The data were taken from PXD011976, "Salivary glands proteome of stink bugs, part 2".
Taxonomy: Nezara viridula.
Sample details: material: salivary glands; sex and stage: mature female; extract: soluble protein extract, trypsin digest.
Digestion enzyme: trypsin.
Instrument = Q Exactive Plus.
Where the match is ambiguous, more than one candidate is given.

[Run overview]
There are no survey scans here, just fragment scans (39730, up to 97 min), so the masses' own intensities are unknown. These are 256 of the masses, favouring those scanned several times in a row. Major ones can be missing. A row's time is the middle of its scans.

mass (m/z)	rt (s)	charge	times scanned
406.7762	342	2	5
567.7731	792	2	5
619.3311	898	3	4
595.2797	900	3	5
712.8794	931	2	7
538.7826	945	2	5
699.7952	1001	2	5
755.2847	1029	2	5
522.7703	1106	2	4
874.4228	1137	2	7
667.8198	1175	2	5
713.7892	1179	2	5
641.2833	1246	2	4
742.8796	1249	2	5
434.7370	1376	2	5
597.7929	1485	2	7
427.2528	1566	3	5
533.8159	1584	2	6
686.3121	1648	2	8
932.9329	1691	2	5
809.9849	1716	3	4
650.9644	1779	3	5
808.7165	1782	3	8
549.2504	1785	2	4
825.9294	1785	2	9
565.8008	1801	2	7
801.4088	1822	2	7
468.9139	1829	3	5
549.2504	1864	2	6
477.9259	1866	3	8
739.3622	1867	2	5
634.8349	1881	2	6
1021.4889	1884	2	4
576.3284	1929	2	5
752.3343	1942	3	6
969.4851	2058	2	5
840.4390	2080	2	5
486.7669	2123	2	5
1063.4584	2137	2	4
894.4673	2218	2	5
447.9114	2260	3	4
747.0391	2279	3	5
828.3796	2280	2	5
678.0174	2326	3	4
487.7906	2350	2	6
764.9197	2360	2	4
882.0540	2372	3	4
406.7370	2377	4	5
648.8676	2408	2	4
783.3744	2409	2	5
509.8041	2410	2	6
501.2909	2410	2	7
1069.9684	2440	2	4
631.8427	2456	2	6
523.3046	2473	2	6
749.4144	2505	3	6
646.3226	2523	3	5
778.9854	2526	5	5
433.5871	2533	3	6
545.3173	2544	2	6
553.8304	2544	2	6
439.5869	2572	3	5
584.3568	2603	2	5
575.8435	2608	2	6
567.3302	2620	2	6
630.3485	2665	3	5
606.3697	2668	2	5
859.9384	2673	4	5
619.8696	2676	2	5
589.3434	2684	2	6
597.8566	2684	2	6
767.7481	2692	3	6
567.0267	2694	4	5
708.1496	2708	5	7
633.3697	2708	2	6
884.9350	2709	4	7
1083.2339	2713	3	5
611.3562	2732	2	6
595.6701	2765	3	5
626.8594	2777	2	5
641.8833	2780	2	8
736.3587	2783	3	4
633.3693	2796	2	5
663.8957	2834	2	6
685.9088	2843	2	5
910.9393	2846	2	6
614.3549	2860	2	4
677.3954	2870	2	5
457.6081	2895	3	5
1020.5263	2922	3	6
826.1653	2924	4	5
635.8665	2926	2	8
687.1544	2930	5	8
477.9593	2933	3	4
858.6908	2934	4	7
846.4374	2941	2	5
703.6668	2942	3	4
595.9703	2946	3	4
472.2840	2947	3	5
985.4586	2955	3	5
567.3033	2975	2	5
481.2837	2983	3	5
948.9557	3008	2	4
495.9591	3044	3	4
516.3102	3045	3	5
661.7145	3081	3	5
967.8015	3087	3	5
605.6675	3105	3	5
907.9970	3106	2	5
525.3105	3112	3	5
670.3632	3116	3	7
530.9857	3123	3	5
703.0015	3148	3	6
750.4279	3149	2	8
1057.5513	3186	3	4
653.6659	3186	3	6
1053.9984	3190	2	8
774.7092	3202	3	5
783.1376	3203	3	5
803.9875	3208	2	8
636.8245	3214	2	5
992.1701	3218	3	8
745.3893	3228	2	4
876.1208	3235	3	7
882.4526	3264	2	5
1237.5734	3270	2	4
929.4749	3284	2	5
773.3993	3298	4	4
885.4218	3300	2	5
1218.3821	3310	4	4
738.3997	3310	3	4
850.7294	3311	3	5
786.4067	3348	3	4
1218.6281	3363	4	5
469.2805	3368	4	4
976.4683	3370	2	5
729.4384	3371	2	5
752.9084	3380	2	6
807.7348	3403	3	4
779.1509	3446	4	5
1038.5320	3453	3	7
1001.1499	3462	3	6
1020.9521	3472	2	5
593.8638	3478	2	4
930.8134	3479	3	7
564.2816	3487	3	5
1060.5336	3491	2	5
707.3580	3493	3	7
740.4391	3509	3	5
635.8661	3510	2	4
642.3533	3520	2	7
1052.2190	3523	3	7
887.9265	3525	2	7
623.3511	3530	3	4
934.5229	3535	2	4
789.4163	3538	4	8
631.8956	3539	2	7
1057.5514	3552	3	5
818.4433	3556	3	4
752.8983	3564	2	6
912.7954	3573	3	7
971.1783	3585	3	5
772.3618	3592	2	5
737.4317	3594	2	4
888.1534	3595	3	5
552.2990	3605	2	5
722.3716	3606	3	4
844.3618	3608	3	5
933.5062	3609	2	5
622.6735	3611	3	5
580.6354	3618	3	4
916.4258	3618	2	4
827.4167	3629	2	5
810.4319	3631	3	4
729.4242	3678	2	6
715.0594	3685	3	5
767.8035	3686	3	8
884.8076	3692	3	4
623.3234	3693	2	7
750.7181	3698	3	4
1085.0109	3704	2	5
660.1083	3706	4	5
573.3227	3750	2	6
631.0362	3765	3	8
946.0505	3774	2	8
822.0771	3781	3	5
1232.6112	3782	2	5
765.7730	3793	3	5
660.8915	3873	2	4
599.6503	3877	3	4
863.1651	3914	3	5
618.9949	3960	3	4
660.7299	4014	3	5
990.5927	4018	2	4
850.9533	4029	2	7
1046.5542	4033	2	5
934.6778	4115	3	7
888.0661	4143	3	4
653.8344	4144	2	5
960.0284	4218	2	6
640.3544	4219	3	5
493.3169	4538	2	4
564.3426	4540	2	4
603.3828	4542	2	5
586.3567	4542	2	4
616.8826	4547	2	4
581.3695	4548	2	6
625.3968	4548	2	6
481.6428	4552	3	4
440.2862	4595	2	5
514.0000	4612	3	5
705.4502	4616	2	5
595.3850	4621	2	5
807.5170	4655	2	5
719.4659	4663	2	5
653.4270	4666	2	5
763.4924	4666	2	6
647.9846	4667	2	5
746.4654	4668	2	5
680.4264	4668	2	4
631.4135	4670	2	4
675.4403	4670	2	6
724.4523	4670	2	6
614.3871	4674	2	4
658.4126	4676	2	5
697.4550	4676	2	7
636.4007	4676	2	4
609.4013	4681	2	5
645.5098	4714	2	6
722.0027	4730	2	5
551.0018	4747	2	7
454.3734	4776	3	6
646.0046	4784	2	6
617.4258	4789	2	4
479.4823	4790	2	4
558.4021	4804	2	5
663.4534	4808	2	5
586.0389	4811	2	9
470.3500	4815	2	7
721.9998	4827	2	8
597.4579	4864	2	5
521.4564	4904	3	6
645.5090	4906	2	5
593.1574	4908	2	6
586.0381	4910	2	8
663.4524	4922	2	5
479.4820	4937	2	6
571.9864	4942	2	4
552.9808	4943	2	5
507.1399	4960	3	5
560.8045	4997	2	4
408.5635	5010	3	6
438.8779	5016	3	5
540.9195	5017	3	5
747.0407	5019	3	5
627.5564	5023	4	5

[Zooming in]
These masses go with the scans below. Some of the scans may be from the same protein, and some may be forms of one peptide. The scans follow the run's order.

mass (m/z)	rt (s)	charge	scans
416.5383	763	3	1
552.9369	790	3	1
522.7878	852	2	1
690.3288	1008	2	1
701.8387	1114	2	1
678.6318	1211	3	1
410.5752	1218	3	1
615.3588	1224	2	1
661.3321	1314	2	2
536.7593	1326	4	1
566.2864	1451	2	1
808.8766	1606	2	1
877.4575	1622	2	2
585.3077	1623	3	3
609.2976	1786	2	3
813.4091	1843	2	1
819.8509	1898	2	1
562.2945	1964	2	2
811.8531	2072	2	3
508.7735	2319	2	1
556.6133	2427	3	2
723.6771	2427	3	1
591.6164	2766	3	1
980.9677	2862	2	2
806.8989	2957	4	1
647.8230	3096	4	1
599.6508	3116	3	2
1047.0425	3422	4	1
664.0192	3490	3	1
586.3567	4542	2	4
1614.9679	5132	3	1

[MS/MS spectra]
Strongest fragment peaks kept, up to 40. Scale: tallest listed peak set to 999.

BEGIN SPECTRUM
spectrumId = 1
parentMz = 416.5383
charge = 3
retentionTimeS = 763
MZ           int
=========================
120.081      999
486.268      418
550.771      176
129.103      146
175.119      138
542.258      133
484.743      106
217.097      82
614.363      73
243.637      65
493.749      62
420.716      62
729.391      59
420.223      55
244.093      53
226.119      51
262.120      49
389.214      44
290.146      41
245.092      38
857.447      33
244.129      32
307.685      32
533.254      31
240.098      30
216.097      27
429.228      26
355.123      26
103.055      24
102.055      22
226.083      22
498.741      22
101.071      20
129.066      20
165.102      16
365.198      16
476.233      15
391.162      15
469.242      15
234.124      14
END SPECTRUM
Annotated peaks:
- 175.119: y1 +R
- 290.146: y2 +D
- 389.214: y3 +V
- 486.268: y4 +P
- 243.637: y4++
- 614.363: y5 +K
- 307.685: y5++
- 729.391: y6 +D
- 365.198: y6++
- 857.447: y7 +Q
- 429.228: y7++
- 493.749: y8++ +E
- 550.771: y9++ +N
- 262.120: b2 +FN
- 391.162: b3 +E
- 469.242: y4-NH3
- 420.223: y7-H2O++
- 420.716: y7-NH3++
- 484.743: y8-H2O++
- 542.258: y9-NH3++
- 245.092: b2-NH3
- 234.124: a2
- 216.097: int NE-CO
- 226.083: int NE-H2O
- 244.093: int NE
- 244.129: int DK
- 101.071: imm. Q
- 102.055: imm. E
- 120.081: imm. F
Ranked matches:
1. FNEQDKPVDR (prob. 99%)
Source protein: 18 kDa Sin3-associated polypeptide (NEZAVI_LOCUS10833, A0A9P0HH20)

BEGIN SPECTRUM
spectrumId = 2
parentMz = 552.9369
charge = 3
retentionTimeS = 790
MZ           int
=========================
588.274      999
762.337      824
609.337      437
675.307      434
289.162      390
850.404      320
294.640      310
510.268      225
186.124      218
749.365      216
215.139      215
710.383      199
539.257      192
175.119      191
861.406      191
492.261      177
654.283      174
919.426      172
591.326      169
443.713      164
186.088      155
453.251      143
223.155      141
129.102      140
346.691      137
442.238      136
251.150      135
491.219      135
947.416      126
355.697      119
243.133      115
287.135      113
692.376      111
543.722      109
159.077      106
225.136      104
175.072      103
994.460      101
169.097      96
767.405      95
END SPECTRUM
Annotated peaks:
- 175.119: y1 +R
- 289.162: y2 +N
- 491.219: y4 +SD
- 588.274: y5 +P
- 294.640: y5++
- 675.307: y6 +S
- 762.337: y7 +S
- 947.416: y9 +GQ
- 251.150: b2 +HI
- 510.268: b5 +GTT
- 609.337: b6 +V
- 710.383: b7 +T
- 355.697: b7++
- 767.405: b8 +G
- 492.261: b5-H2O
- 591.326: b6-H2O
- 692.376: b7-H2O
- 346.691: b7-H2O++
- 223.155: a2
- 159.077: int GT
- 175.072: int SS
- 186.088: int GQ
- 287.135: int TGQ
Ranked matches:
1. HIGTTVTGQSSPSDNR (prob. 99%)
Source protein: 18 kDa Sin3-associated polypeptide (NEZAVI_LOCUS10833, A0A9P0HH20)

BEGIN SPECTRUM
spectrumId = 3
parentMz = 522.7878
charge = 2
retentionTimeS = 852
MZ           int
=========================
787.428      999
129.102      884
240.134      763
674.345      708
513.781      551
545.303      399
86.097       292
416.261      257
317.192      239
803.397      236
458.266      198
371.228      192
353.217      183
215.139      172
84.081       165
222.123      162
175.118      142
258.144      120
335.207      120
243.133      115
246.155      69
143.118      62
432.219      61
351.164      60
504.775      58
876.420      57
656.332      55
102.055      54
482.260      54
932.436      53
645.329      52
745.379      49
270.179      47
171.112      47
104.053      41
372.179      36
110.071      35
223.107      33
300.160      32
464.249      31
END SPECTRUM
Annotated peaks:
- 175.118: y1 +R
- 246.155: y2 +A
- 317.192: y3 +A
- 416.261: y4 +V
- 545.303: y5 +E
- 674.345: y6 +E
- 787.428: y7 +L
- 458.266: y8++ +K
- 258.144: b2 +EK
- 371.228: b3 +L
- 656.332: y6-H2O
- 240.134: b2-H2O
- 353.217: b3-H2O
- 482.260: b4-H2O
- 102.055: a1
- 513.781: prec-H2O++
- 143.118: int VA-CO
- 171.112: int VA
- 215.139: int LE-CO
- 243.133: int LE
- 372.179: int LEE
- 84.081: imm. K-NH3
- 86.097: imm. L/I
Ranked matches:
1. EKLEEVAAR (prob. 99%)
Source protein: arginine kinase (NEZAVI_LOCUS9930, A0A9P0HFA5)

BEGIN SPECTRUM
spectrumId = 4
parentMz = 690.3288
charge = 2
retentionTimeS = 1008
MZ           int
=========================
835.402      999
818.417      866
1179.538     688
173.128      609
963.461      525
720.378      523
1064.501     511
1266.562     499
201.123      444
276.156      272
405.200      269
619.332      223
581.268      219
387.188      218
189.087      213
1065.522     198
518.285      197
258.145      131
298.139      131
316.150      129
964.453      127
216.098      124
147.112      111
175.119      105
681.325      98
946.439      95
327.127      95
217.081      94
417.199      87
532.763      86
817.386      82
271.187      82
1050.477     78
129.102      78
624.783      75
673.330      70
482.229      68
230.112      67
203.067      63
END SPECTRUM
Annotated peaks:
- 147.112: y1 +K
- 276.156: y2 +E
- 405.200: y3 +E
- 518.285: y4 +L
- 619.332: y5 +T
- 720.378: y6 +T
- 835.402: y7 +D
- 963.461: y8 +Q
- 482.229: y8++
- 1064.501: y9 +T
- 532.763: y9++
- 1179.538: y10 +D
- 1266.562: y11 +S
- 201.123: b2 +LS
- 316.150: b3 +D
- 417.199: b4 +T
- 129.102: y1-H2O
- 258.145: y2-H2O
- 387.188: y3-H2O
- 817.386: y7-H2O
- 946.439: y8-NH3
- 581.268: y10-H2O++
- 624.783: y11-H2O++
- 298.139: b3-H2O
- 173.128: a2
- 681.325: prec-H2O++
- 189.087: int DT-CO
- 203.067: int SD
- 217.081: int DT
- 230.112: int TQ
Ranked matches:
1. LSDTQDTTLEEK (prob. 99%)
Source protein: LysM domain-containing protein (NEZAVI_LOCUS12229, A0A9P0MU93)

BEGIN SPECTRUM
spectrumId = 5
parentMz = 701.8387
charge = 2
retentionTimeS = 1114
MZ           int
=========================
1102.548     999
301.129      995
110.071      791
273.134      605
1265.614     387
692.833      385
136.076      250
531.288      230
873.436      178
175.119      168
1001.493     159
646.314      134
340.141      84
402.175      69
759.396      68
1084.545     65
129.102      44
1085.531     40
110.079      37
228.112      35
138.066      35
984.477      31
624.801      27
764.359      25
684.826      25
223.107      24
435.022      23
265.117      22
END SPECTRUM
Annotated peaks:
- 175.119: y1 +R
- 531.288: y4 +NLE
- 646.314: y5 +D
- 759.396: y6 +I
- 873.436: y7 +N
- 1001.493: y8 +Q
- 1102.548: y9 +T
- 1265.614: y10 +Y
- 301.129: b2 +HY
- 402.175: b3 +T
- 984.477: y8-NH3
- 1084.545: y9-H2O
- 1085.531: y9-NH3
- 624.801: y10-NH3++
- 273.134: a2
- 692.833: prec-H2O++
- 265.117: int YT
- 110.071: imm. H
- 136.076: imm. Y
Ranked matches:
1. HYTQNIDNLER (prob. 99%)
Source protein: NAD-dependent protein deacetylase (NEZAVI_LOCUS3433, A0A9P0ECM0)

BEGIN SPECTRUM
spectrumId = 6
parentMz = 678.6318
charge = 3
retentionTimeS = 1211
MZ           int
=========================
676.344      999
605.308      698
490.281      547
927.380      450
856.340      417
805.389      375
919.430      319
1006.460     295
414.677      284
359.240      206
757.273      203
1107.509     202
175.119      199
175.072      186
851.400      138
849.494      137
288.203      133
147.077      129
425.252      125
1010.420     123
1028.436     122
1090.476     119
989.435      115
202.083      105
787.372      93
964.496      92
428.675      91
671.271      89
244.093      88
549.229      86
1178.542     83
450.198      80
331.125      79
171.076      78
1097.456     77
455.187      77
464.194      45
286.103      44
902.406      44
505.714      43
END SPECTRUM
Annotated peaks:
- 175.119: y1 +R
- 288.203: y2 +I
- 359.240: y3 +A
- 490.281: y4 +M
- 605.308: y5 +D
- 676.344: y6 +A
- 805.389: y7 +E
- 919.430: y8 +N
- 1006.460: y9 +S
- 1107.509: y10 +T
- 1178.542: y11 +A
- 175.072: b2 +SS
- 757.273: b7
- 856.340: b8 +V
- 428.675: b8++
- 927.380: b9 +A
- 464.194: b9++
- 1028.436: b10 +T
- 787.372: y7-H2O
- 902.406: y8-NH3
- 989.435: y9-NH3
- 1090.476: y10-NH3
- 286.103: b3-H2O
- 455.187: b9-H2O++
- 1010.420: b10-H2O
- 505.714: b10-H2O++
- 1097.456: b11-H2O
- 549.229: b11-H2O++
- 147.077: a2
- 202.083: int SN
- 244.093: int NE
- 331.125: int SNE
Ranked matches:
1. SSEDSHNVATSNEADMAIR (prob. 99%)
Source protein: NAD-dependent protein deacetylase (NEZAVI_LOCUS3433, A0A9P0ECM0)

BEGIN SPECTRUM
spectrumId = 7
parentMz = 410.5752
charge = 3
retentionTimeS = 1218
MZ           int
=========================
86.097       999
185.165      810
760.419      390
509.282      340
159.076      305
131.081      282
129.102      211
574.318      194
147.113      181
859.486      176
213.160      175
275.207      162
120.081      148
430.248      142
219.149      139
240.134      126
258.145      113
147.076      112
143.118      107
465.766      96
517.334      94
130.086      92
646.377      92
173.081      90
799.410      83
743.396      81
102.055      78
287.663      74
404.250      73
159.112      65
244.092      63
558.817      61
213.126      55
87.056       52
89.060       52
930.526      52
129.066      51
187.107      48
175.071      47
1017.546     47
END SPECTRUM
Annotated peaks:
- 147.113: y1 +K
- 275.207: y2 +K
- 404.250: y3 +E
- 517.334: y4 +I
- 646.377: y5 +E
- 760.419: y6 +N
- 859.486: y7 +V
- 430.248: y7++
- 930.526: y8 +A
- 465.766: y8++
- 509.282: y9++ +S
- 558.817: y10++ +V
- 213.160: b2 +LV
- 129.102: y1-H2O
- 130.086: y1-NH3
- 743.396: y6-NH3
- 185.165: a2
- 131.081: int SA-CO
- 159.076: int SA
- 159.112: int VS-CO
- 187.107: int VS
- 240.134: int EK-H2O
- 244.092: int NE
- 258.145: int EK
- 86.097: imm. L/I
- 87.056: imm. N
- 102.055: imm. E
Ranked matches:
1. LVSAVNEIEKK (prob. 99%)
Source protein: arginine kinase (NEZAVI_LOCUS9930, A0A9P0HFA5)

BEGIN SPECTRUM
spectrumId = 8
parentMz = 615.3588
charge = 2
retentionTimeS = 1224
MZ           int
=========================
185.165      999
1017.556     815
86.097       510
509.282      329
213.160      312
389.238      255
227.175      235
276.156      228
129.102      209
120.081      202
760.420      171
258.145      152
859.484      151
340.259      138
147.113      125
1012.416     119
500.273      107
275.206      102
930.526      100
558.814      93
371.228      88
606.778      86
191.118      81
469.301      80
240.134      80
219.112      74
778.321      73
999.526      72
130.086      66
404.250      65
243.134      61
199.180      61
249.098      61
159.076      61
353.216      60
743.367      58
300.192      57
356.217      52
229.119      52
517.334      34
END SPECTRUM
The same neutral mass as scan 7, in a different charge state and at about the same time. Recurring here: that scan's y2, y3, y4, y6, y7, y8, y9++ and y10++.
Annotated peaks:
- 147.113: y1 +K
- 275.206: y2 +K
- 404.250: y3 +E
- 517.334: y4 +I
- 760.420: y6 +NE
- 859.484: y7 +V
- 930.526: y8 +A
- 1017.556: y9 +S
- 509.282: y9++
- 558.814: y10++ +V
- 213.160: b2 +LV
- 300.192: b3 +S
- 371.228: b4 +A
- 129.102: y1-H2O
- 130.086: y1-NH3
- 500.273: y9-H2O++
- 353.216: b4-H2O
- 185.165: a2
- 159.076: int SA
- 240.134: int EK-H2O
- 243.134: int EI
- 258.145: int EK
- 86.097: imm. L/I
Ranked matches:
1. LVSAVNEIEKK (prob. 99%)
Source protein: arginine kinase (NEZAVI_LOCUS9930, A0A9P0HFA5)

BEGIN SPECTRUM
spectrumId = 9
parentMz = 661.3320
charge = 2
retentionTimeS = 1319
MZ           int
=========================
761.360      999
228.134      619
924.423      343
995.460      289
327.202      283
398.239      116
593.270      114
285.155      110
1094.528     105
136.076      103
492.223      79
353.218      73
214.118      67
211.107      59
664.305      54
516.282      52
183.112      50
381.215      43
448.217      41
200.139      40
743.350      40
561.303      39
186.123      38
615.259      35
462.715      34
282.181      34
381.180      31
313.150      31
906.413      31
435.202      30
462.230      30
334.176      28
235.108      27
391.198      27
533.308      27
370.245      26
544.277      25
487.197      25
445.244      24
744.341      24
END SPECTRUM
Annotated peaks:
- 435.202: y3 +C(+57.02)QK
- 492.223: y4 +G
- 593.270: y5 +T
- 664.305: y6 +A
- 761.360: y7 +P
- 381.180: y7++
- 924.423: y8 +Y
- 462.715: y8++
- 995.460: y9 +A
- 1094.528: y10 +V
- 228.134: b2 +LN
- 327.202: b3 +V
- 398.239: b4 +A
- 561.303: b5 +Y
- 743.350: y7-H2O
- 744.341: y7-NH3
- 906.413: y8-H2O
- 211.107: b2-NH3
- 381.215: b4-NH3
- 544.277: b5-NH3
- 200.139: a2
- 370.245: a4
- 533.308: a5
- 186.123: int NV-CO
- 214.118: int NV
- 235.108: int AY
- 285.155: int NVA
- 334.176: int VAY
- 448.217: int NVAY
- 487.197: int PATGC(+57.02)
- 615.259: int PATGC(+57.02)Q
- 136.076: imm. Y
Ranked matches:
1. LNVAYPATGC(+57.02)QK (prob. 99%)
Source protein: 40S ribosomal protein S6 (NEZAVI_LOCUS6575, A0A9P0MML2)

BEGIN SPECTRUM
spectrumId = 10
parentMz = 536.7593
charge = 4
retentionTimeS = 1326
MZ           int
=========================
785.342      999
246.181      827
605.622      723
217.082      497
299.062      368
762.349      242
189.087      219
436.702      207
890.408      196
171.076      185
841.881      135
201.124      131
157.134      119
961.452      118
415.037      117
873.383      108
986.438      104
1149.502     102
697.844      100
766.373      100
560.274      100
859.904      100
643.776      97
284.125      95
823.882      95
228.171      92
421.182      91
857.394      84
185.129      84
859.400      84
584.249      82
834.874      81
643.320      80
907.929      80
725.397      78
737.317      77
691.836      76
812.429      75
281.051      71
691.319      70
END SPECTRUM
Annotated peaks:
- 246.181: y2 +VK
- 697.844: y12++
- 766.373: y13++ +H
- 823.882: y14++ +D
- 859.400: y15++ +A
- 907.929: y16++ +P
- 605.622: y16+++
- 643.320: y17+++ +I
- 217.082: b2 +TD
- 228.171: y2-H2O
- 189.087: a2
- 284.125: int PAD
- 421.182: int PADH
- 584.249: int PADHY
- 859.904: y15++ M+1
Ranked matches:
1. TDIPADHYEGC(+57.02)RPATVDVK (prob. 90%)
Source protein: Protein sleepless (NEZAVI_LOCUS3717, A0A9P0EAK7)

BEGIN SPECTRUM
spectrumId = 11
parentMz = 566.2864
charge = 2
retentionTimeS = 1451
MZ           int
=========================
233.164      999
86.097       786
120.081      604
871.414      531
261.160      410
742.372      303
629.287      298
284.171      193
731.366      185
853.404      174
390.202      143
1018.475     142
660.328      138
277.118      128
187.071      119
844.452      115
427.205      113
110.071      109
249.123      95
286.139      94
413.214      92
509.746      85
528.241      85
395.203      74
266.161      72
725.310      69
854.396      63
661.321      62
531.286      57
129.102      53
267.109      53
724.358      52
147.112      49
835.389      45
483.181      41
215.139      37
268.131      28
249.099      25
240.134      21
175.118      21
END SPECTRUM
Annotated peaks:
- 147.112: y1 +K
- 284.171: y2 +H
- 413.214: y3 +E
- 528.241: y4 +D
- 629.287: y5 +T
- 742.372: y6 +I
- 871.414: y7 +E
- 1018.475: y8 +F
- 509.746: y8++
- 261.160: b2 +LF
- 390.202: b3 +E
- 129.102: y1-H2O
- 266.161: y2-H2O
- 395.203: y3-H2O
- 724.358: y6-H2O
- 853.404: y7-H2O
- 427.205: y7-H2O++
- 233.164: a2
- 215.139: int IT
- 249.099: int EH-H2O
- 249.123: int FE-CO
- 267.109: int EH
- 277.118: int FE
- 483.181: int TDEH
- 86.097: imm. L/I
- 110.071: imm. H
- 120.081: imm. F
Ranked matches:
1. LFEITDEHK (prob. 99%)
Source protein: 40S ribosomal protein S6 (NEZAVI_LOCUS6575, A0A9P0MML2)

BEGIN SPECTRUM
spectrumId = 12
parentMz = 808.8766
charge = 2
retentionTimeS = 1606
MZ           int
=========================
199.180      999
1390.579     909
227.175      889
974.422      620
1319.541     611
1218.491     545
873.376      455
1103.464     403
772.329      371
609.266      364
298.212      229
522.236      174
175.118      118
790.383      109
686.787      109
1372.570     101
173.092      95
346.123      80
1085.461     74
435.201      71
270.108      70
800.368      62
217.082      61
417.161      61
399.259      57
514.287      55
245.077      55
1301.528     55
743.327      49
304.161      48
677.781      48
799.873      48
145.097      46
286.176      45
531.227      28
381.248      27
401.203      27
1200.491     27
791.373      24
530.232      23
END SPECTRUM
Annotated peaks:
- 175.118: y1 +R
- 304.161: y2 +E
- 435.201: y3 +M
- 522.236: y4 +S
- 609.266: y5 +S
- 772.329: y6 +Y
- 873.376: y7 +T
- 974.422: y8 +T
- 1103.464: y9 +E
- 1218.491: y10 +D
- 1319.541: y11 +T
- 1390.579: y12 +A
- 227.175: b2 +LL
- 298.212: b3 +A
- 399.259: b4 +T
- 514.287: b5 +D
- 1085.461: y9-H2O
- 1200.491: y10-H2O
- 1301.528: y11-H2O
- 1372.570: y12-H2O
- 686.787: y12-H2O++
- 743.327: y13-H2O++
- 381.248: b4-H2O
- 199.180: a2
- 799.873: prec-H2O++
- 800.368: prec-NH3++
- 145.097: int AT-CO
- 173.092: int AT
- 217.082: int TD
- 245.077: int DE
- 286.176: int LAT
- 346.123: int TDE
- 401.203: int LATD
- 417.161: int ATDE
Ranked matches:
1. LLATDETTYSSMER (prob. 99%)
Source protein: NAD-dependent protein deacetylase (NEZAVI_LOCUS3433, A0A9P0ECM0)

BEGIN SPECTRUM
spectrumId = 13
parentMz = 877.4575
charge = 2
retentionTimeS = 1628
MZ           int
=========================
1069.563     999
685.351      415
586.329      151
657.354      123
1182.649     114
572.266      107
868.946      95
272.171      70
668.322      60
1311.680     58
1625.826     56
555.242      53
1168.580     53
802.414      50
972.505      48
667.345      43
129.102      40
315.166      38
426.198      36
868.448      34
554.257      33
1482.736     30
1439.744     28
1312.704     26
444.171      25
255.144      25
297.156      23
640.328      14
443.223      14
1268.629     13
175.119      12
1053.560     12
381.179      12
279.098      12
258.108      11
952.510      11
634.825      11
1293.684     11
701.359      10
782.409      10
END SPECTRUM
Annotated peaks:
- 175.119: y1 +R
- 272.171: y2 +P
- 586.329: y5 +NTV
- 701.359: y6 +D
- 802.414: y7 +T
- 972.505: y9 +GL
- 1069.563: y10 +P
- 1182.649: y11 +I
- 1311.680: y12 +E
- 1439.744: y13 +Q
- 1625.826: y15 +GE
- 315.166: b3 +KGE
- 443.223: b4 +Q
- 572.266: b5 +E
- 685.351: b6 +I
- 782.409: b7 +P
- 952.510: b9 +GL
- 1053.560: b10 +T
- 1168.580: b11 +D
- 1482.736: b14 +NTV
- 255.144: y2-NH3
- 1293.684: y12-H2O
- 297.156: b3-H2O
- 426.198: b4-NH3
- 554.257: b5-H2O
- 555.242: b5-NH3
- 667.345: b6-H2O
- 668.322: b6-NH3
- 657.354: a6
- 868.448: prec-H2O++
- 868.946: prec-NH3++
- 258.108: int EQ
- 444.171: int GEQE
Ranked matches:
1. KGEQEIPGLTDNTVPR (prob. 99%)
Source protein: 40S ribosomal protein S6 (NEZAVI_LOCUS6575, A0A9P0MML2)

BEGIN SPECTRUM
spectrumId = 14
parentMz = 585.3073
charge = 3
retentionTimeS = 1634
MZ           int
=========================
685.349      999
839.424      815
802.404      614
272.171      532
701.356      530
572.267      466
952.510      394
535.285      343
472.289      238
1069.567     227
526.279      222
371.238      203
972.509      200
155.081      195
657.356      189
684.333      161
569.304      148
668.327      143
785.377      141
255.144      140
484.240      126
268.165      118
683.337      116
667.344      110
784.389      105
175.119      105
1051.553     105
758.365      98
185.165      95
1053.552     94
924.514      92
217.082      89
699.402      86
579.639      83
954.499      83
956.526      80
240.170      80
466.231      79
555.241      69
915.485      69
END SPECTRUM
The same neutral mass as scan 13, at another charge and at about the same time. Recurring here: that scan's b9, b10, y1, y2, y6, y7, y9 and y10.
Annotated peaks:
- 175.119: y1 +R
- 272.171: y2 +P
- 371.238: y3 +V
- 472.289: y4 +T
- 701.356: y6 +DN
- 802.404: y7 +T
- 915.485: y8 +L
- 972.509: y9 +G
- 1069.567: y10 +P
- 535.285: y10++
- 572.267: b5
- 685.349: b6 +I
- 839.424: b8 +PG
- 952.510: b9 +L
- 1053.552: b10 +T
- 255.144: y2-NH3
- 569.304: y5-NH3
- 684.333: y6-NH3
- 784.389: y7-H2O
- 785.377: y7-NH3
- 954.499: y9-H2O
- 1051.553: y10-H2O
- 526.279: y10-H2O++
- 555.241: b5-NH3
- 667.344: b6-H2O
- 668.327: b6-NH3
- 657.356: a6
- 924.514: a9
- 155.081: int PG
- 217.082: int TD
- 268.165: int IPG
- 484.240: int PGLTD
Ranked matches:
1. KGEQEIPGLTDNTVPR (prob. 99%)
Source protein: 40S ribosomal protein S6 (NEZAVI_LOCUS6575, A0A9P0MML2)

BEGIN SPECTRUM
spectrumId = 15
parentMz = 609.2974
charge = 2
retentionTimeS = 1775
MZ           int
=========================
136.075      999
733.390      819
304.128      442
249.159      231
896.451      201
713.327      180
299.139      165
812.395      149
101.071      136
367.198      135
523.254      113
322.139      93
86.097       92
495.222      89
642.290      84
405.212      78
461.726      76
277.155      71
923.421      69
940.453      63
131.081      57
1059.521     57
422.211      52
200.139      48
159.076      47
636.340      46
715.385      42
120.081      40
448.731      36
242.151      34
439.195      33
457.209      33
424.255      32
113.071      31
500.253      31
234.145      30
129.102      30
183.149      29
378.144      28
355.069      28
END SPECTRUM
Annotated peaks:
- 234.145: y2 +SK
- 422.211: y4 +GM
- 523.254: y5 +T
- 636.340: y6 +L
- 733.390: y7 +P
- 367.198: y7++
- 896.451: y8 +Y
- 448.731: y8++
- 1059.521: y9 +Y
- 159.076: b2 +GT
- 322.139: b3 +Y
- 129.102: y1-H2O
- 715.385: y7-H2O
- 304.128: b3-H2O
- 131.081: a2
- 500.253: int PLTGM
- 86.097: imm. L/I
- 136.075: imm. Y
Ranked matches:
1. GTYYPLTGMSK (prob. 99%)
Source protein: arginine kinase (NEZAVI_LOCUS9930, A0A9P0HFA5)

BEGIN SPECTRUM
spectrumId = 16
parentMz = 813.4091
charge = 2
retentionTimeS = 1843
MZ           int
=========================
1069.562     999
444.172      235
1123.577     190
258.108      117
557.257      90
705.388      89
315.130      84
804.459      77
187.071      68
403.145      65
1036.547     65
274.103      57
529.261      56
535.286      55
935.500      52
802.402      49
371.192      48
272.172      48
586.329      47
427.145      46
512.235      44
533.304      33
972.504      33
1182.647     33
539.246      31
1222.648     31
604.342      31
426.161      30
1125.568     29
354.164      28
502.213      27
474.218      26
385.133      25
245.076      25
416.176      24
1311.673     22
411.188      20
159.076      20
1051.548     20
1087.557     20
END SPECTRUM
Against scan 14, this peptide measures about 128.10 Da lighter. Recurring here: that scan's y2, y7, y9, y10 and y10++. Moved by the same mass: that scan's b5 to 444.172 (b4 here), b6 to 557.257 (b5 here).
Annotated peaks:
- 272.172: y2 +PR
- 586.329: y5 +NTV
- 802.402: y7 +TD
- 972.504: y9 +GL
- 1069.562: y10 +P
- 535.286: y10++
- 1182.647: y11 +I
- 187.071: b2 +GE
- 315.130: b3 +Q
- 444.172: b4 +E
- 557.257: b5 +I
- 1051.548: y10-H2O
- 426.161: b4-H2O
- 427.145: b4-NH3
- 539.246: b5-H2O
- 159.076: a2
- 416.176: a4
- 529.261: a5
- 258.108: int EQ
- 371.192: int QEI
Ranked matches:
1. GEQEIPGLTDNTVPR (prob. 99%)
Source protein: 40S ribosomal protein S6 (NEZAVI_LOCUS6575, A0A9P0MML2)

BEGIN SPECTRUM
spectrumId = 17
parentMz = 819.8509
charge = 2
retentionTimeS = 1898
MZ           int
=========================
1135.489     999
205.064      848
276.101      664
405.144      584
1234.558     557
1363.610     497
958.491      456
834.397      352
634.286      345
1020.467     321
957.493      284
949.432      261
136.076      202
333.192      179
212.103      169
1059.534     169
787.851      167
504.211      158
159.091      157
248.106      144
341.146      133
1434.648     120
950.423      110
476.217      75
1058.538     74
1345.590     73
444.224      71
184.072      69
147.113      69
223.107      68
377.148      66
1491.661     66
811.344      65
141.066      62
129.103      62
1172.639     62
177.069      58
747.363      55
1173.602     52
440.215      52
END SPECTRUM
Annotated peaks:
- 147.113: y1 +K
- 333.192: y2 +W
- 634.286: y5 +GDE
- 747.363: y6 +L
- 834.397: y7 +S
- 949.432: y8 +D
- 1020.467: y9 +A
- 1135.489: y10 +D
- 1234.558: y11 +V
- 1363.610: y12 +E
- 1434.648: y13 +A
- 1491.661: y14 +G
- 205.064: b2 +M(+15.99)G
- 276.101: b3 +A
- 405.144: b4 +E
- 504.211: b5 +V
- 129.103: y1-H2O
- 444.224: y3-H2O
- 1345.590: y12-H2O
- 141.066: b2-CH4SO
- 212.103: b3-CH4SO
- 341.146: b4-CH4SO
- 440.215: b5-CH4SO
- 177.069: a2
- 248.106: a3
- 377.148: a4
- 476.217: a5
- 787.851: prec-CH4SO++
- 811.344: prec-NH3++
- 159.091: imm. W
Ranked matches:
1. M(+15.99)GAEVDADSLGDEWK (prob. 99%)
Source protein: 40S ribosomal protein S6 (NEZAVI_LOCUS6575, A0A9P0MML2)

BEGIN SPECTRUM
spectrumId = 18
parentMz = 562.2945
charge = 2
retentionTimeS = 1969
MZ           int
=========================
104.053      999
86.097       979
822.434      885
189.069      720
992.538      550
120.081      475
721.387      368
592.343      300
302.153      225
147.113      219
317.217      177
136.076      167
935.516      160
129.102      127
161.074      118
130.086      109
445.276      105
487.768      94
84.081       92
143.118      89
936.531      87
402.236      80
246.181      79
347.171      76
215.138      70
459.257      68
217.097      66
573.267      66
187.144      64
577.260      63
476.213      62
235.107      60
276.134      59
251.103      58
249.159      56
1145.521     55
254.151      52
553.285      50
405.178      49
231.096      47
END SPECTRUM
Annotated peaks:
- 147.113: y1 +K
- 246.181: y2 +V
- 317.217: y3 +A
- 445.276: y4 +Q
- 592.343: y5 +F
- 721.387: y6 +E
- 822.434: y7 +T
- 935.516: y8 +L
- 992.538: y9 +G
- 189.069: b2 +MG
- 302.153: b3 +L
- 129.102: y1-H2O
- 130.086: y1-NH3
- 459.257: y8-H2O++
- 487.768: y9-H2O++
- 161.074: a2
- 553.285: prec-H2O++
- 187.144: int LT-CO
- 215.138: int LT
- 231.096: int TE
- 276.134: int FQ
- 347.171: int FQA
- 405.178: int EFQ
- 476.213: int EFQA
- 84.081: imm. K-NH3
- 86.097: imm. L/I
- 104.053: imm. M
- 120.081: imm. F
Ranked matches:
1. MGLTEFQAVK (prob. 99%)
Source protein: arginine kinase (NEZAVI_LOCUS9930, A0A9P0HFA5)

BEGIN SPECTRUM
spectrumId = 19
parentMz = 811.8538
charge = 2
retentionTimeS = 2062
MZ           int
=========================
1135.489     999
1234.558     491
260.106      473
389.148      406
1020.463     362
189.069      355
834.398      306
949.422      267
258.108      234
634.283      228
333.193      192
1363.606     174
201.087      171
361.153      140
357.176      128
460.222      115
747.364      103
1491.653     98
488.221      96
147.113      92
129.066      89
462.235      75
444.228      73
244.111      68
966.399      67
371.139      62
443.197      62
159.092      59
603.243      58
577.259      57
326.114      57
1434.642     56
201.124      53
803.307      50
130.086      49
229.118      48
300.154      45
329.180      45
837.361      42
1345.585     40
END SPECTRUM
Against scan 17, this peptide measures about 15.99 Da lighter. Recurring here: that scan's y7, y8, y9, y10, y11, y12, y13 and y14. Moved by the same mass: scan 17's b2 to 189.069, b3 to 260.106, b4 to 389.148, b5 to 488.221.
Annotated peaks:
- 147.113: y1 +K
- 333.193: y2 +W
- 462.235: y3 +E
- 577.259: y4 +D
- 634.283: y5 +G
- 747.364: y6 +L
- 834.398: y7 +S
- 949.422: y8 +D
- 1020.463: y9 +A
- 1135.489: y10 +D
- 1234.558: y11 +V
- 1363.606: y12 +E
- 1434.642: y13 +A
- 1491.653: y14 +G
- 189.069: b2 +MG
- 260.106: b3 +A
- 389.148: b4 +E
- 488.221: b5 +V
- 603.243: b6 +D
- 130.086: y1-NH3
- 444.228: y3-H2O
- 1345.585: y12-H2O
- 371.139: b4-H2O
- 361.153: a4
- 460.222: a5
- 129.066: int GA
- 201.087: int AE
- 201.124: int SL
- 229.118: int EV
- 258.108: int GAE
- 300.154: int AEV
- 357.176: int GAEV
- 159.092: imm. W
Ranked matches:
1. MGAEVDADSLGDEWK (prob. 99%)
Source protein: 40S ribosomal protein S6 (NEZAVI_LOCUS6575, A0A9P0MML2)

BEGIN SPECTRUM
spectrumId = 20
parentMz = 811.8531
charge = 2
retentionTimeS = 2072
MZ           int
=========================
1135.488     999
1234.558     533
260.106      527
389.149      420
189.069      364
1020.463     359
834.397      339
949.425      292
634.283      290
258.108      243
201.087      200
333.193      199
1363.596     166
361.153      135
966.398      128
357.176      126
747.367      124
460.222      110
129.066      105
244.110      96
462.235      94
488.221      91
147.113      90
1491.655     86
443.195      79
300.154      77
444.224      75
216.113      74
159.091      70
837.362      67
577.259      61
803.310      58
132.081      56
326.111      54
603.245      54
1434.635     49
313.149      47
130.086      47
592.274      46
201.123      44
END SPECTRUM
Same precursor as scan 19 and at about the same time. Recurring here: that scan's y7, y8, y9, y10, y11, y12, y13 and y14.
Annotated peaks:
- 147.113: y1 +K
- 333.193: y2 +W
- 462.235: y3 +E
- 577.259: y4 +D
- 634.283: y5 +G
- 747.367: y6 +L
- 834.397: y7 +S
- 949.425: y8 +D
- 1020.463: y9 +A
- 1135.488: y10 +D
- 1234.558: y11 +V
- 1363.596: y12 +E
- 1434.635: y13 +A
- 1491.655: y14 +G
- 189.069: b2 +MG
- 260.106: b3 +A
- 389.149: b4 +E
- 488.221: b5 +V
- 603.245: b6 +D
- 130.086: y1-NH3
- 444.224: y3-H2O
- 361.153: a4
- 460.222: a5
- 129.066: int GA
- 201.087: int AE
- 201.123: int SL
- 258.108: int GAE
- 300.154: int AEV
- 357.176: int GAEV
- 159.091: imm. W
Ranked matches:
1. MGAEVDADSLGDEWK (prob. 99%)
Source protein: 40S ribosomal protein S6 (NEZAVI_LOCUS6575, A0A9P0MML2)

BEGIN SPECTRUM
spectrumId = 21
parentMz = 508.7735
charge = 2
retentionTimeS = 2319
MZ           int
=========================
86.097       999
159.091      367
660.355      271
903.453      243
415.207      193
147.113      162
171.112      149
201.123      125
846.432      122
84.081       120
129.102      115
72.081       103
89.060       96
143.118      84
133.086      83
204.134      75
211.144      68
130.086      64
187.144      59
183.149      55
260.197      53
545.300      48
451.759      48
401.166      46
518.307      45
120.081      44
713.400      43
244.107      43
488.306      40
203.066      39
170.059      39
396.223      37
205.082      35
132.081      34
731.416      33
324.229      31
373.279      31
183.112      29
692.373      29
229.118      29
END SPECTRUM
Annotated peaks:
- 147.113: y1 +K
- 260.197: y2 +I
- 373.279: y3 +L
- 488.306: y4 +D
- 660.355: y6 +GD
- 846.432: y7 +W
- 903.453: y8 +G
- 171.112: b2 +LG
- 129.102: y1-H2O
- 130.086: y1-NH3
- 415.207: y7-NH3++
- 143.118: a2
- 201.123: int DL-CO
- 229.118: int DL
- 244.107: int GW
- 401.166: int GDDL
- 84.081: imm. K-NH3
- 86.097: imm. L/I
- 159.091: imm. W
Ranked matches:
1. LGWGDDLIK (prob. 99%)
Source protein: NAD-dependent protein deacetylase (NEZAVI_LOCUS3433, A0A9P0ECM0)

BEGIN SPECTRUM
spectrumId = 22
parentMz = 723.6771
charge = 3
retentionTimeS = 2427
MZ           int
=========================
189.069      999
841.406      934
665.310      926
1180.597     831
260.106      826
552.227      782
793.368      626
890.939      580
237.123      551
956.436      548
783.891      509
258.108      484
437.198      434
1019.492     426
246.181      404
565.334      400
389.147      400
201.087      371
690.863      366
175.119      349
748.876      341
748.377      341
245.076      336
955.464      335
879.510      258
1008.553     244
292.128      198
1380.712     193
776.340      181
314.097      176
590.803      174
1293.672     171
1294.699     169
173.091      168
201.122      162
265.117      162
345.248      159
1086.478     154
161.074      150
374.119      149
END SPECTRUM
Relative to scan 19, this peptide measures about 546.32 Da heavier. Shared peaks include scan 19's b2, b3 and b4. Shifted by that mass: that scan's y2 to 879.510 (y7 here), y3 to 1008.553 (y8 here), y5 to 1180.597 (y10 here), y6 to 1293.672 (y11 here), y7 to 1380.712 (y12 here).
Annotated peaks:
- 246.181: y2 +VK
- 345.248: y3 +V
- 565.334: y5 +GY
- 879.510: y7 +WK
- 1008.553: y8 +E
- 1180.597: y10 +GD
- 590.803: y10++
- 1293.672: y11 +L
- 1380.712: y12 +S
- 690.863: y12++
- 748.377: y13++ +D
- 783.891: y14++ +A
- 841.406: y15++ +D
- 890.939: y16++ +V
- 955.464: y17++ +E
- 1019.492: y19++ +GA
- 189.069: b2 +MG
- 260.106: b3 +A
- 389.147: b4 +E
- 161.074: a2
- 173.091: int AE-CO
- 201.087: int AE
- 201.122: int SL
- 245.076: int DE
- 258.108: int GAE
- 748.876: y13++ M+1
Ranked matches:
1. MGAEVDADSLGDEWKGYVVK (prob. 99%)
Source protein: 40S ribosomal protein S6 (NEZAVI_LOCUS6575, A0A9P0MML2)
Looks chimeric with: TYDESIDEEEYQLDMMR/3 at m/z 722.97, with y1 175.119, b2 265.117, y3 437.198, y4 552.227, y5 665.310, y6 793.368, y7 956.436

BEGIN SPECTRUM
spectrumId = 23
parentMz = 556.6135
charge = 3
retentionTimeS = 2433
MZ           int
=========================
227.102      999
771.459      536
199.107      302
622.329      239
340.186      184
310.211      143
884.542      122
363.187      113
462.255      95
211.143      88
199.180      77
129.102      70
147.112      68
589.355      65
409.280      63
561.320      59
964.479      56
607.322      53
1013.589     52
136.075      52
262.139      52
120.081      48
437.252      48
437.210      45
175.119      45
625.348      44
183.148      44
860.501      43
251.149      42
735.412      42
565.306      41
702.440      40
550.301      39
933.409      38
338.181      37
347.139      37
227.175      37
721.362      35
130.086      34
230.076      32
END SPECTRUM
Annotated peaks:
- 175.119: y1 +R
- 338.181: y2 +Y
- 437.252: y3 +V
- 565.306: y4 +Q
- 622.329: y5 +G
- 735.412: y6 +L
- 964.479: y9 +GGD
- 227.175: b2 +LI
- 933.409: b9
- 199.180: a2
- 136.075: imm. Y
Ranked matches:
1. LISMQMGGDLGQVYR (prob. 99%)
Source protein: arginine kinase (NEZAVI_LOCUS9930, A0A9P0HFA5)
Looks chimeric with: HLADIGNSGTLTDLLK/3 at m/z 556.64, with y1 147.112, b2 251.149, b4 437.210, b5 550.301, y5 589.355, b6 607.322, y6 702.440, b7 721.362, y8 860.501

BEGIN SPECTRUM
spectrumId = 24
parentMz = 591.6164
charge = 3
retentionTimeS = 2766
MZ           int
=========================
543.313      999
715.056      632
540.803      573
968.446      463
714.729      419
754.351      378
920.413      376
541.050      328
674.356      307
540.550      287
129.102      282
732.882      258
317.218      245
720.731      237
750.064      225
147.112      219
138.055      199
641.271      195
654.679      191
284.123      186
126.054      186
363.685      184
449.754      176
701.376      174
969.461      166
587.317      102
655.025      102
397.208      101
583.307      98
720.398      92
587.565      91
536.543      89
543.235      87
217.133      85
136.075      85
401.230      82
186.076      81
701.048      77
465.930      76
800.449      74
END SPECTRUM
Annotated peaks:
- 147.112: y1 +K
- 317.218: y3 +GI
- 543.313: y5 +PE
- 674.356: y6 +M
- 920.413: y8 +DM
- 641.271: b6
- 754.351: b7 +I
- 968.446: b9 +VD
- 129.102: y1-H2O
- 284.123: int PEG
- 397.208: int PEGI
Ranked matches:
1. ASVMHDIVDMMPEGIK (prob. 99%)
Source protein: Pre-mRNA-processing-splicing factor 8 (NEZAVI_LOCUS14551, A0A9P0HPM2)

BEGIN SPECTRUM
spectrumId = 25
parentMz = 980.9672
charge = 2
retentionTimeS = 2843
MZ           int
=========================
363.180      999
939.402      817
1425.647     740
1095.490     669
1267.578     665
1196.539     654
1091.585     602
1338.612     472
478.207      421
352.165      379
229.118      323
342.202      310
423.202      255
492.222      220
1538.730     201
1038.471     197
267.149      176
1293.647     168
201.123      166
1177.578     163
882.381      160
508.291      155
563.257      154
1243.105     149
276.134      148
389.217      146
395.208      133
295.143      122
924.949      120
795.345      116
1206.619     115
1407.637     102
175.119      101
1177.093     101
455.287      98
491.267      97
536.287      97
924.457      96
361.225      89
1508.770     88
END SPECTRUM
Annotated peaks: nothing assigned
Ranked matches: none found
Part of the spectrum fits: DLILMSHLQESIQHSDPSTQILYNR/3 at m/z 980.16, with y1 175.119, b2 229.118, b3 342.202, b4 455.287, y9 1091.585, y10 1206.619, y11 1293.647, b13 1508.770

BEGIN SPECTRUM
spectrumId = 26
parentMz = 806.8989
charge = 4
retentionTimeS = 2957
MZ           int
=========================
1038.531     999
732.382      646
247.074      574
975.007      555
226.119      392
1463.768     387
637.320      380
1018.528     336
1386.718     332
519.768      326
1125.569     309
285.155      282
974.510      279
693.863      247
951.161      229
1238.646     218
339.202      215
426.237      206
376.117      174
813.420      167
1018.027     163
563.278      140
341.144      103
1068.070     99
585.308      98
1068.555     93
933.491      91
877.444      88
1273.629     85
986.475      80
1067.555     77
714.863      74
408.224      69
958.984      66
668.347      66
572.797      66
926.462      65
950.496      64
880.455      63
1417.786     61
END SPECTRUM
Annotated peaks:
- 585.308: y5
- 813.420: y7 +DI
- 1038.531: y9 +PQ
- 519.768: y9++
- 1125.569: y10 +S
- 563.278: y10++
- 1238.646: y11 +L
- 1463.768: y13 +PQ
- 732.382: y13++
- 958.984: y17++
- 880.455: y23+++
- 950.496: y25+++ +PL
- 247.074: b2 +DM
- 376.117: b3 +E
- 226.119: int QP
- 339.202: int LPQ
- 341.144: int PNE
- 426.237: int PQLS
Ranked matches:
1. DMEPLGWIHTQPNELPQLSPQDITTHAR (prob. 90%)
Source protein: Pre-mRNA-processing-splicing factor 8 (NEZAVI_LOCUS14551, A0A9P0HPM2)

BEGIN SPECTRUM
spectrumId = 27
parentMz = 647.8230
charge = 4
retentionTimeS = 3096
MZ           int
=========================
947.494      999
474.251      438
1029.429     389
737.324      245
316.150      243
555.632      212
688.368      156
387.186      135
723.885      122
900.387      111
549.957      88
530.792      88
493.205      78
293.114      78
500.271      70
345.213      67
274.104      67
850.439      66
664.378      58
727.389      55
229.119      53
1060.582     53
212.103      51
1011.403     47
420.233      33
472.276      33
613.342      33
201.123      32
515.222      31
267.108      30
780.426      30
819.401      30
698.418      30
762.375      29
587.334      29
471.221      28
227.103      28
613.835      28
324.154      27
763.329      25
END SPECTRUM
Annotated peaks:
- 345.213: y3 +PTK
- 664.378: y5 +YR
- 850.439: y7 +GE
- 947.494: y8 +P
- 474.251: y8++
- 1060.582: y9 +L
- 530.792: y9++
- 587.334: y10++ +L
- 688.368: y12++ +SD
- 723.885: y13++ +A
- 780.426: y14++ +L
- 267.108: b2 +EH
- 493.205: b4 +PE
- 737.324: b6 +PF
- 900.387: b7 +Y
- 1029.429: b8 +E
- 515.222: b8++
- 201.123: int DL-CO
- 227.103: int PE
- 229.119: int DL
- 274.104: int ASD
- 293.114: int YE
- 316.150: int SDL
- 324.154: int PEP
- 387.186: int LASD
- 471.221: int PEPF
- 763.329: int PEPFYE
Ranked matches:
1. EHPEPFYELASDLLPGEYRPTK (prob. 99%)
Source protein: NAD-dependent protein deacetylase (NEZAVI_LOCUS3433, A0A9P0ECM0)

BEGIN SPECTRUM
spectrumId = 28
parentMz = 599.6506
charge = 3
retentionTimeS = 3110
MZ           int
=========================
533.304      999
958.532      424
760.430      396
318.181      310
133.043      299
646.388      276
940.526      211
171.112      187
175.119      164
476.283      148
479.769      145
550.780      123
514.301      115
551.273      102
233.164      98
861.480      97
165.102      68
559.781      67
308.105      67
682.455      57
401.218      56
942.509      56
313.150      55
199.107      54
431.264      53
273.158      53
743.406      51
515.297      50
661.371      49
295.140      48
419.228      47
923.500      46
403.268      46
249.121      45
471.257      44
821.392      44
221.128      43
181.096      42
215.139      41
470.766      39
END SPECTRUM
Annotated peaks:
- 175.119: y1 +R
- 476.283: y4 +TTV
- 533.304: y5 +G
- 646.388: y6 +L
- 760.430: y7 +N
- 861.480: y8 +T
- 958.532: y9 +P
- 479.769: y9++
- 559.781: y10++ +C(+57.02)
- 171.112: b2 +LG
- 318.181: b3 +F
- 431.264: b4 +L
- 515.297: y5-H2O
- 743.406: y7-NH3
- 940.526: y9-H2O
- 470.766: y9-H2O++
- 471.257: y9-NH3++
- 550.780: y10-H2O++
- 551.273: y10-NH3++
- 514.301: b5-H2O
- 661.371: b6-H2O
- 403.268: a4
- 181.096: int PT-H2O
- 199.107: int PT
- 215.139: int LT
- 221.128: int TF-CO
- 249.121: int TF
- 295.140: int PTN-H2O
- 308.105: int FC(+57.02)
- 313.150: int PTN
- 419.228: int GFLT
- 133.043: imm. C(cam)
Ranked matches:
1. LGFLTFC(+57.02)PTNLGTTVR (prob. 99%)
Source protein: arginine kinase (NEZAVI_LOCUS9930, A0A9P0HFA5)

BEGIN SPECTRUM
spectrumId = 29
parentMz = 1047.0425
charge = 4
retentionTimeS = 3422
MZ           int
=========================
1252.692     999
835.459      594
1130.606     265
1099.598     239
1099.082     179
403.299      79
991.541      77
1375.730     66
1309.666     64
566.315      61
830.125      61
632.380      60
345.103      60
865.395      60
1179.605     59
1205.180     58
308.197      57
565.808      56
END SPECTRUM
Annotated peaks:
- 403.299: y3 +KKK
- 1130.606: y10
- 565.808: y10++
- 1375.730: y13 +SSA
- 1099.082: y21++
- 1252.692: y24++ +PPI
- 835.459: y24+++
- 865.395: b8
- 308.197: int PPI
- 345.103: int GDGD
- 632.380: int PPIPVQ
- 566.315: y10++ M+1
Ranked matches:
1. TVYSDADILLGDGDFVPPIPVQPLVSTSSAPGTLEDDKKK (prob. 60%)
2. something unlisted (prob. 40%)
Source protein: LysM domain-containing protein (NEZAVI_LOCUS12229, A0A9P0MU93), if the peptide is right

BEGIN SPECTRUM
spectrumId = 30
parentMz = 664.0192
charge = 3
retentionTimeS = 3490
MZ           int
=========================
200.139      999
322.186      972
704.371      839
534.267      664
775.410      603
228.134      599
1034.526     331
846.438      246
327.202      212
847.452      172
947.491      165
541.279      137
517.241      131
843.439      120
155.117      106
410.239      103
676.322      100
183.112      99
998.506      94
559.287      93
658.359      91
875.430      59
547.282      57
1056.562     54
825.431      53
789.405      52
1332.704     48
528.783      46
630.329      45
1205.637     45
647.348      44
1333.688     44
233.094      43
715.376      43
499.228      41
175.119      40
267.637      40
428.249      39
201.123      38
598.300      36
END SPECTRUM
Annotated peaks:
- 175.119: y1 +R
- 322.186: y2 +F
- 534.267: y4 +PD
- 267.637: y4++
- 647.348: y5 +I
- 704.371: y6 +G
- 775.410: y7 +A
- 846.438: y8 +A
- 947.491: y9 +T
- 1034.526: y10 +S
- 228.134: b2 +NI
- 327.202: b3 +V
- 428.249: b4 +T
- 559.287: b5 +M
- 658.359: b6 +V
- 715.376: b7 +G
- 843.439: b9 +AG
- 517.241: y4-NH3
- 630.329: y5-NH3
- 410.239: b4-H2O
- 541.279: b5-H2O
- 825.431: b9-H2O
- 200.139: a2
- 183.112: int VT-H2O
- 201.123: int VT
- 233.094: int TM
Ranked matches:
1. NIVTMVGAGISTAAGIPDFR (prob. 99%)
Source protein: NAD-dependent protein deacetylase (NEZAVI_LOCUS3433, A0A9P0ECM0)

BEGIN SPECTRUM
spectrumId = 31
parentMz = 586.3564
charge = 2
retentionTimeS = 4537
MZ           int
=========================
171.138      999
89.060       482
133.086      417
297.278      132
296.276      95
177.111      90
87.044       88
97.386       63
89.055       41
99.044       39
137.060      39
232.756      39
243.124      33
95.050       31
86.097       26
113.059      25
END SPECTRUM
Annotated peaks: nothing assigned
Ranked matches: no reliable match

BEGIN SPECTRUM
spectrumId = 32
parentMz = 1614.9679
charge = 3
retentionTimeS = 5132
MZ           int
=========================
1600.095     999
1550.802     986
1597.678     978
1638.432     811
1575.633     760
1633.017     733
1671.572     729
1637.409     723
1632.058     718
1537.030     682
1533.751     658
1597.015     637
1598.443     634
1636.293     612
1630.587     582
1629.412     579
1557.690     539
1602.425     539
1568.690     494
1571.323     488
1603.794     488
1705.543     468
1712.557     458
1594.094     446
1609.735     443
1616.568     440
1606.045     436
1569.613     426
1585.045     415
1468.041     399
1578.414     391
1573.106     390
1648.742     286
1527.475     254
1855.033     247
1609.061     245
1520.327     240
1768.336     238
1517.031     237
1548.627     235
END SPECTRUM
Annotated peaks: nothing assigned
Ranked matches: no confident match

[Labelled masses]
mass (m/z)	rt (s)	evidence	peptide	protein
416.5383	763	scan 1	FNEQDKPVDR	18 kDa Sin3-associated polypeptide (A0A9P0HH20)
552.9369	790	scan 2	HIGTTVTGQSSPSDNR	18 kDa Sin3-associated polypeptide (A0A9P0HH20)
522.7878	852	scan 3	EKLEEVAAR	arginine kinase (A0A9P0HFA5)
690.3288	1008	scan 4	LSDTQDTTLEEK	LysM domain-containing protein (A0A9P0MU93)
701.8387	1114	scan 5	HYTQNIDNLER	NAD-dependent protein deacetylase (A0A9P0ECM0)
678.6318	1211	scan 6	SSEDSHNVATSNEADMAIR	NAD-dependent protein deacetylase (A0A9P0ECM0)
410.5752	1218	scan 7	LVSAVNEIEKK	arginine kinase (A0A9P0HFA5)
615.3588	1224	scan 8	LVSAVNEIEKK	arginine kinase (A0A9P0HFA5)
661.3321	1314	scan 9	LNVAYPATGC(+57.02)QK	40S ribosomal protein S6 (A0A9P0MML2)
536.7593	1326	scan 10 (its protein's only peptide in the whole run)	TDIPADHYEGC(+57.02)RPATVDVK	Protein sleepless (A0A9P0EAK7) (rests on one peptide)
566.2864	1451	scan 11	LFEITDEHK	40S ribosomal protein S6 (A0A9P0MML2)
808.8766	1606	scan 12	LLATDETTYSSMER	NAD-dependent protein deacetylase (A0A9P0ECM0)
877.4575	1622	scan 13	KGEQEIPGLTDNTVPR	40S ribosomal protein S6 (A0A9P0MML2)
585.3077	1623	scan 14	KGEQEIPGLTDNTVPR	40S ribosomal protein S6 (A0A9P0MML2)
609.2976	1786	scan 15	GTYYPLTGMSK	arginine kinase (A0A9P0HFA5)
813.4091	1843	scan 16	GEQEIPGLTDNTVPR	40S ribosomal protein S6 (A0A9P0MML2)
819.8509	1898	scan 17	M(+15.99)GAEVDADSLGDEWK	40S ribosomal protein S6 (A0A9P0MML2)
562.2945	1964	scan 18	MGLTEFQAVK	arginine kinase (A0A9P0HFA5)
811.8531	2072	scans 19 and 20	MGAEVDADSLGDEWK	40S ribosomal protein S6 (A0A9P0MML2)
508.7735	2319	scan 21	LGWGDDLIK	NAD-dependent protein deacetylase (A0A9P0ECM0)
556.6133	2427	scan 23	LISMQMGGDLGQVYR	arginine kinase (A0A9P0HFA5)
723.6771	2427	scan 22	MGAEVDADSLGDEWKGYVVK	40S ribosomal protein S6 (A0A9P0MML2)
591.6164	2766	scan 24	ASVMHDIVDMMPEGIK	Pre-mRNA-processing-splicing factor 8 (A0A9P0HPM2)
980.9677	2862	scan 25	unlabelled	-
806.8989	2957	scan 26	DMEPLGWIHTQPNELPQLSPQDITTHAR	Pre-mRNA-processing-splicing factor 8 (A0A9P0HPM2)
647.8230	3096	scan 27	EHPEPFYELASDLLPGEYRPTK	NAD-dependent protein deacetylase (A0A9P0ECM0)
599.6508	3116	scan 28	LGFLTFC(+57.02)PTNLGTTVR	arginine kinase (A0A9P0HFA5)
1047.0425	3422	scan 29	TVYSDADILLGDGDFVPPIPVQPLVSTSSAPGTLEDDKKK (uncertain)	LysM domain-containing protein (A0A9P0MU93), if the peptide is right
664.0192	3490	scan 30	NIVTMVGAGISTAAGIPDFR	NAD-dependent protein deacetylase (A0A9P0ECM0)
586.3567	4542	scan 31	unlabelled	-
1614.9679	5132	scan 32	unlabelled	-

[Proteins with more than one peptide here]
- Scans 1 and 2: 2 peptides of 18 kDa Sin3-associated polypeptide (NEZAVI_LOCUS10833, A0A9P0HH20). These scans cover residues 16-25 and 107-122 of its 159 residues.
- Scans 3, 7, 8, 15, 18, 23 and 28: 6 peptides of arginine kinase (NEZAVI_LOCUS9930, A0A9P0HFA5). These scans cover residues 165-175, 230-244, 246-256, 265-280, 295-303 and 331-340 of its 356 residues.
- Scans 5, 6, 12, 21, 27 and 30: 6 peptides of NAD-dependent protein deacetylase (NEZAVI_LOCUS3433, A0A9P0ECM0). These scans cover residues 17-35, 91-110, 139-160, 177-187 and 335-357 of its 364 residues.
- Scans 9, 11, 13, 14, 16, 17, 19, 20 and 22: 6 peptides of 40S ribosomal protein S6 (NEZAVI_LOCUS6575, A0A9P0MML2). These scans cover residues 3-23, 32-51 and 116-131 of its 249 residues.
- Scans 24 and 26: 2 peptides of Pre-mRNA-processing-splicing factor 8 (NEZAVI_LOCUS14551, A0A9P0HPM2). These scans cover residues 737-752 and 2221-2248 of its 2386 residues.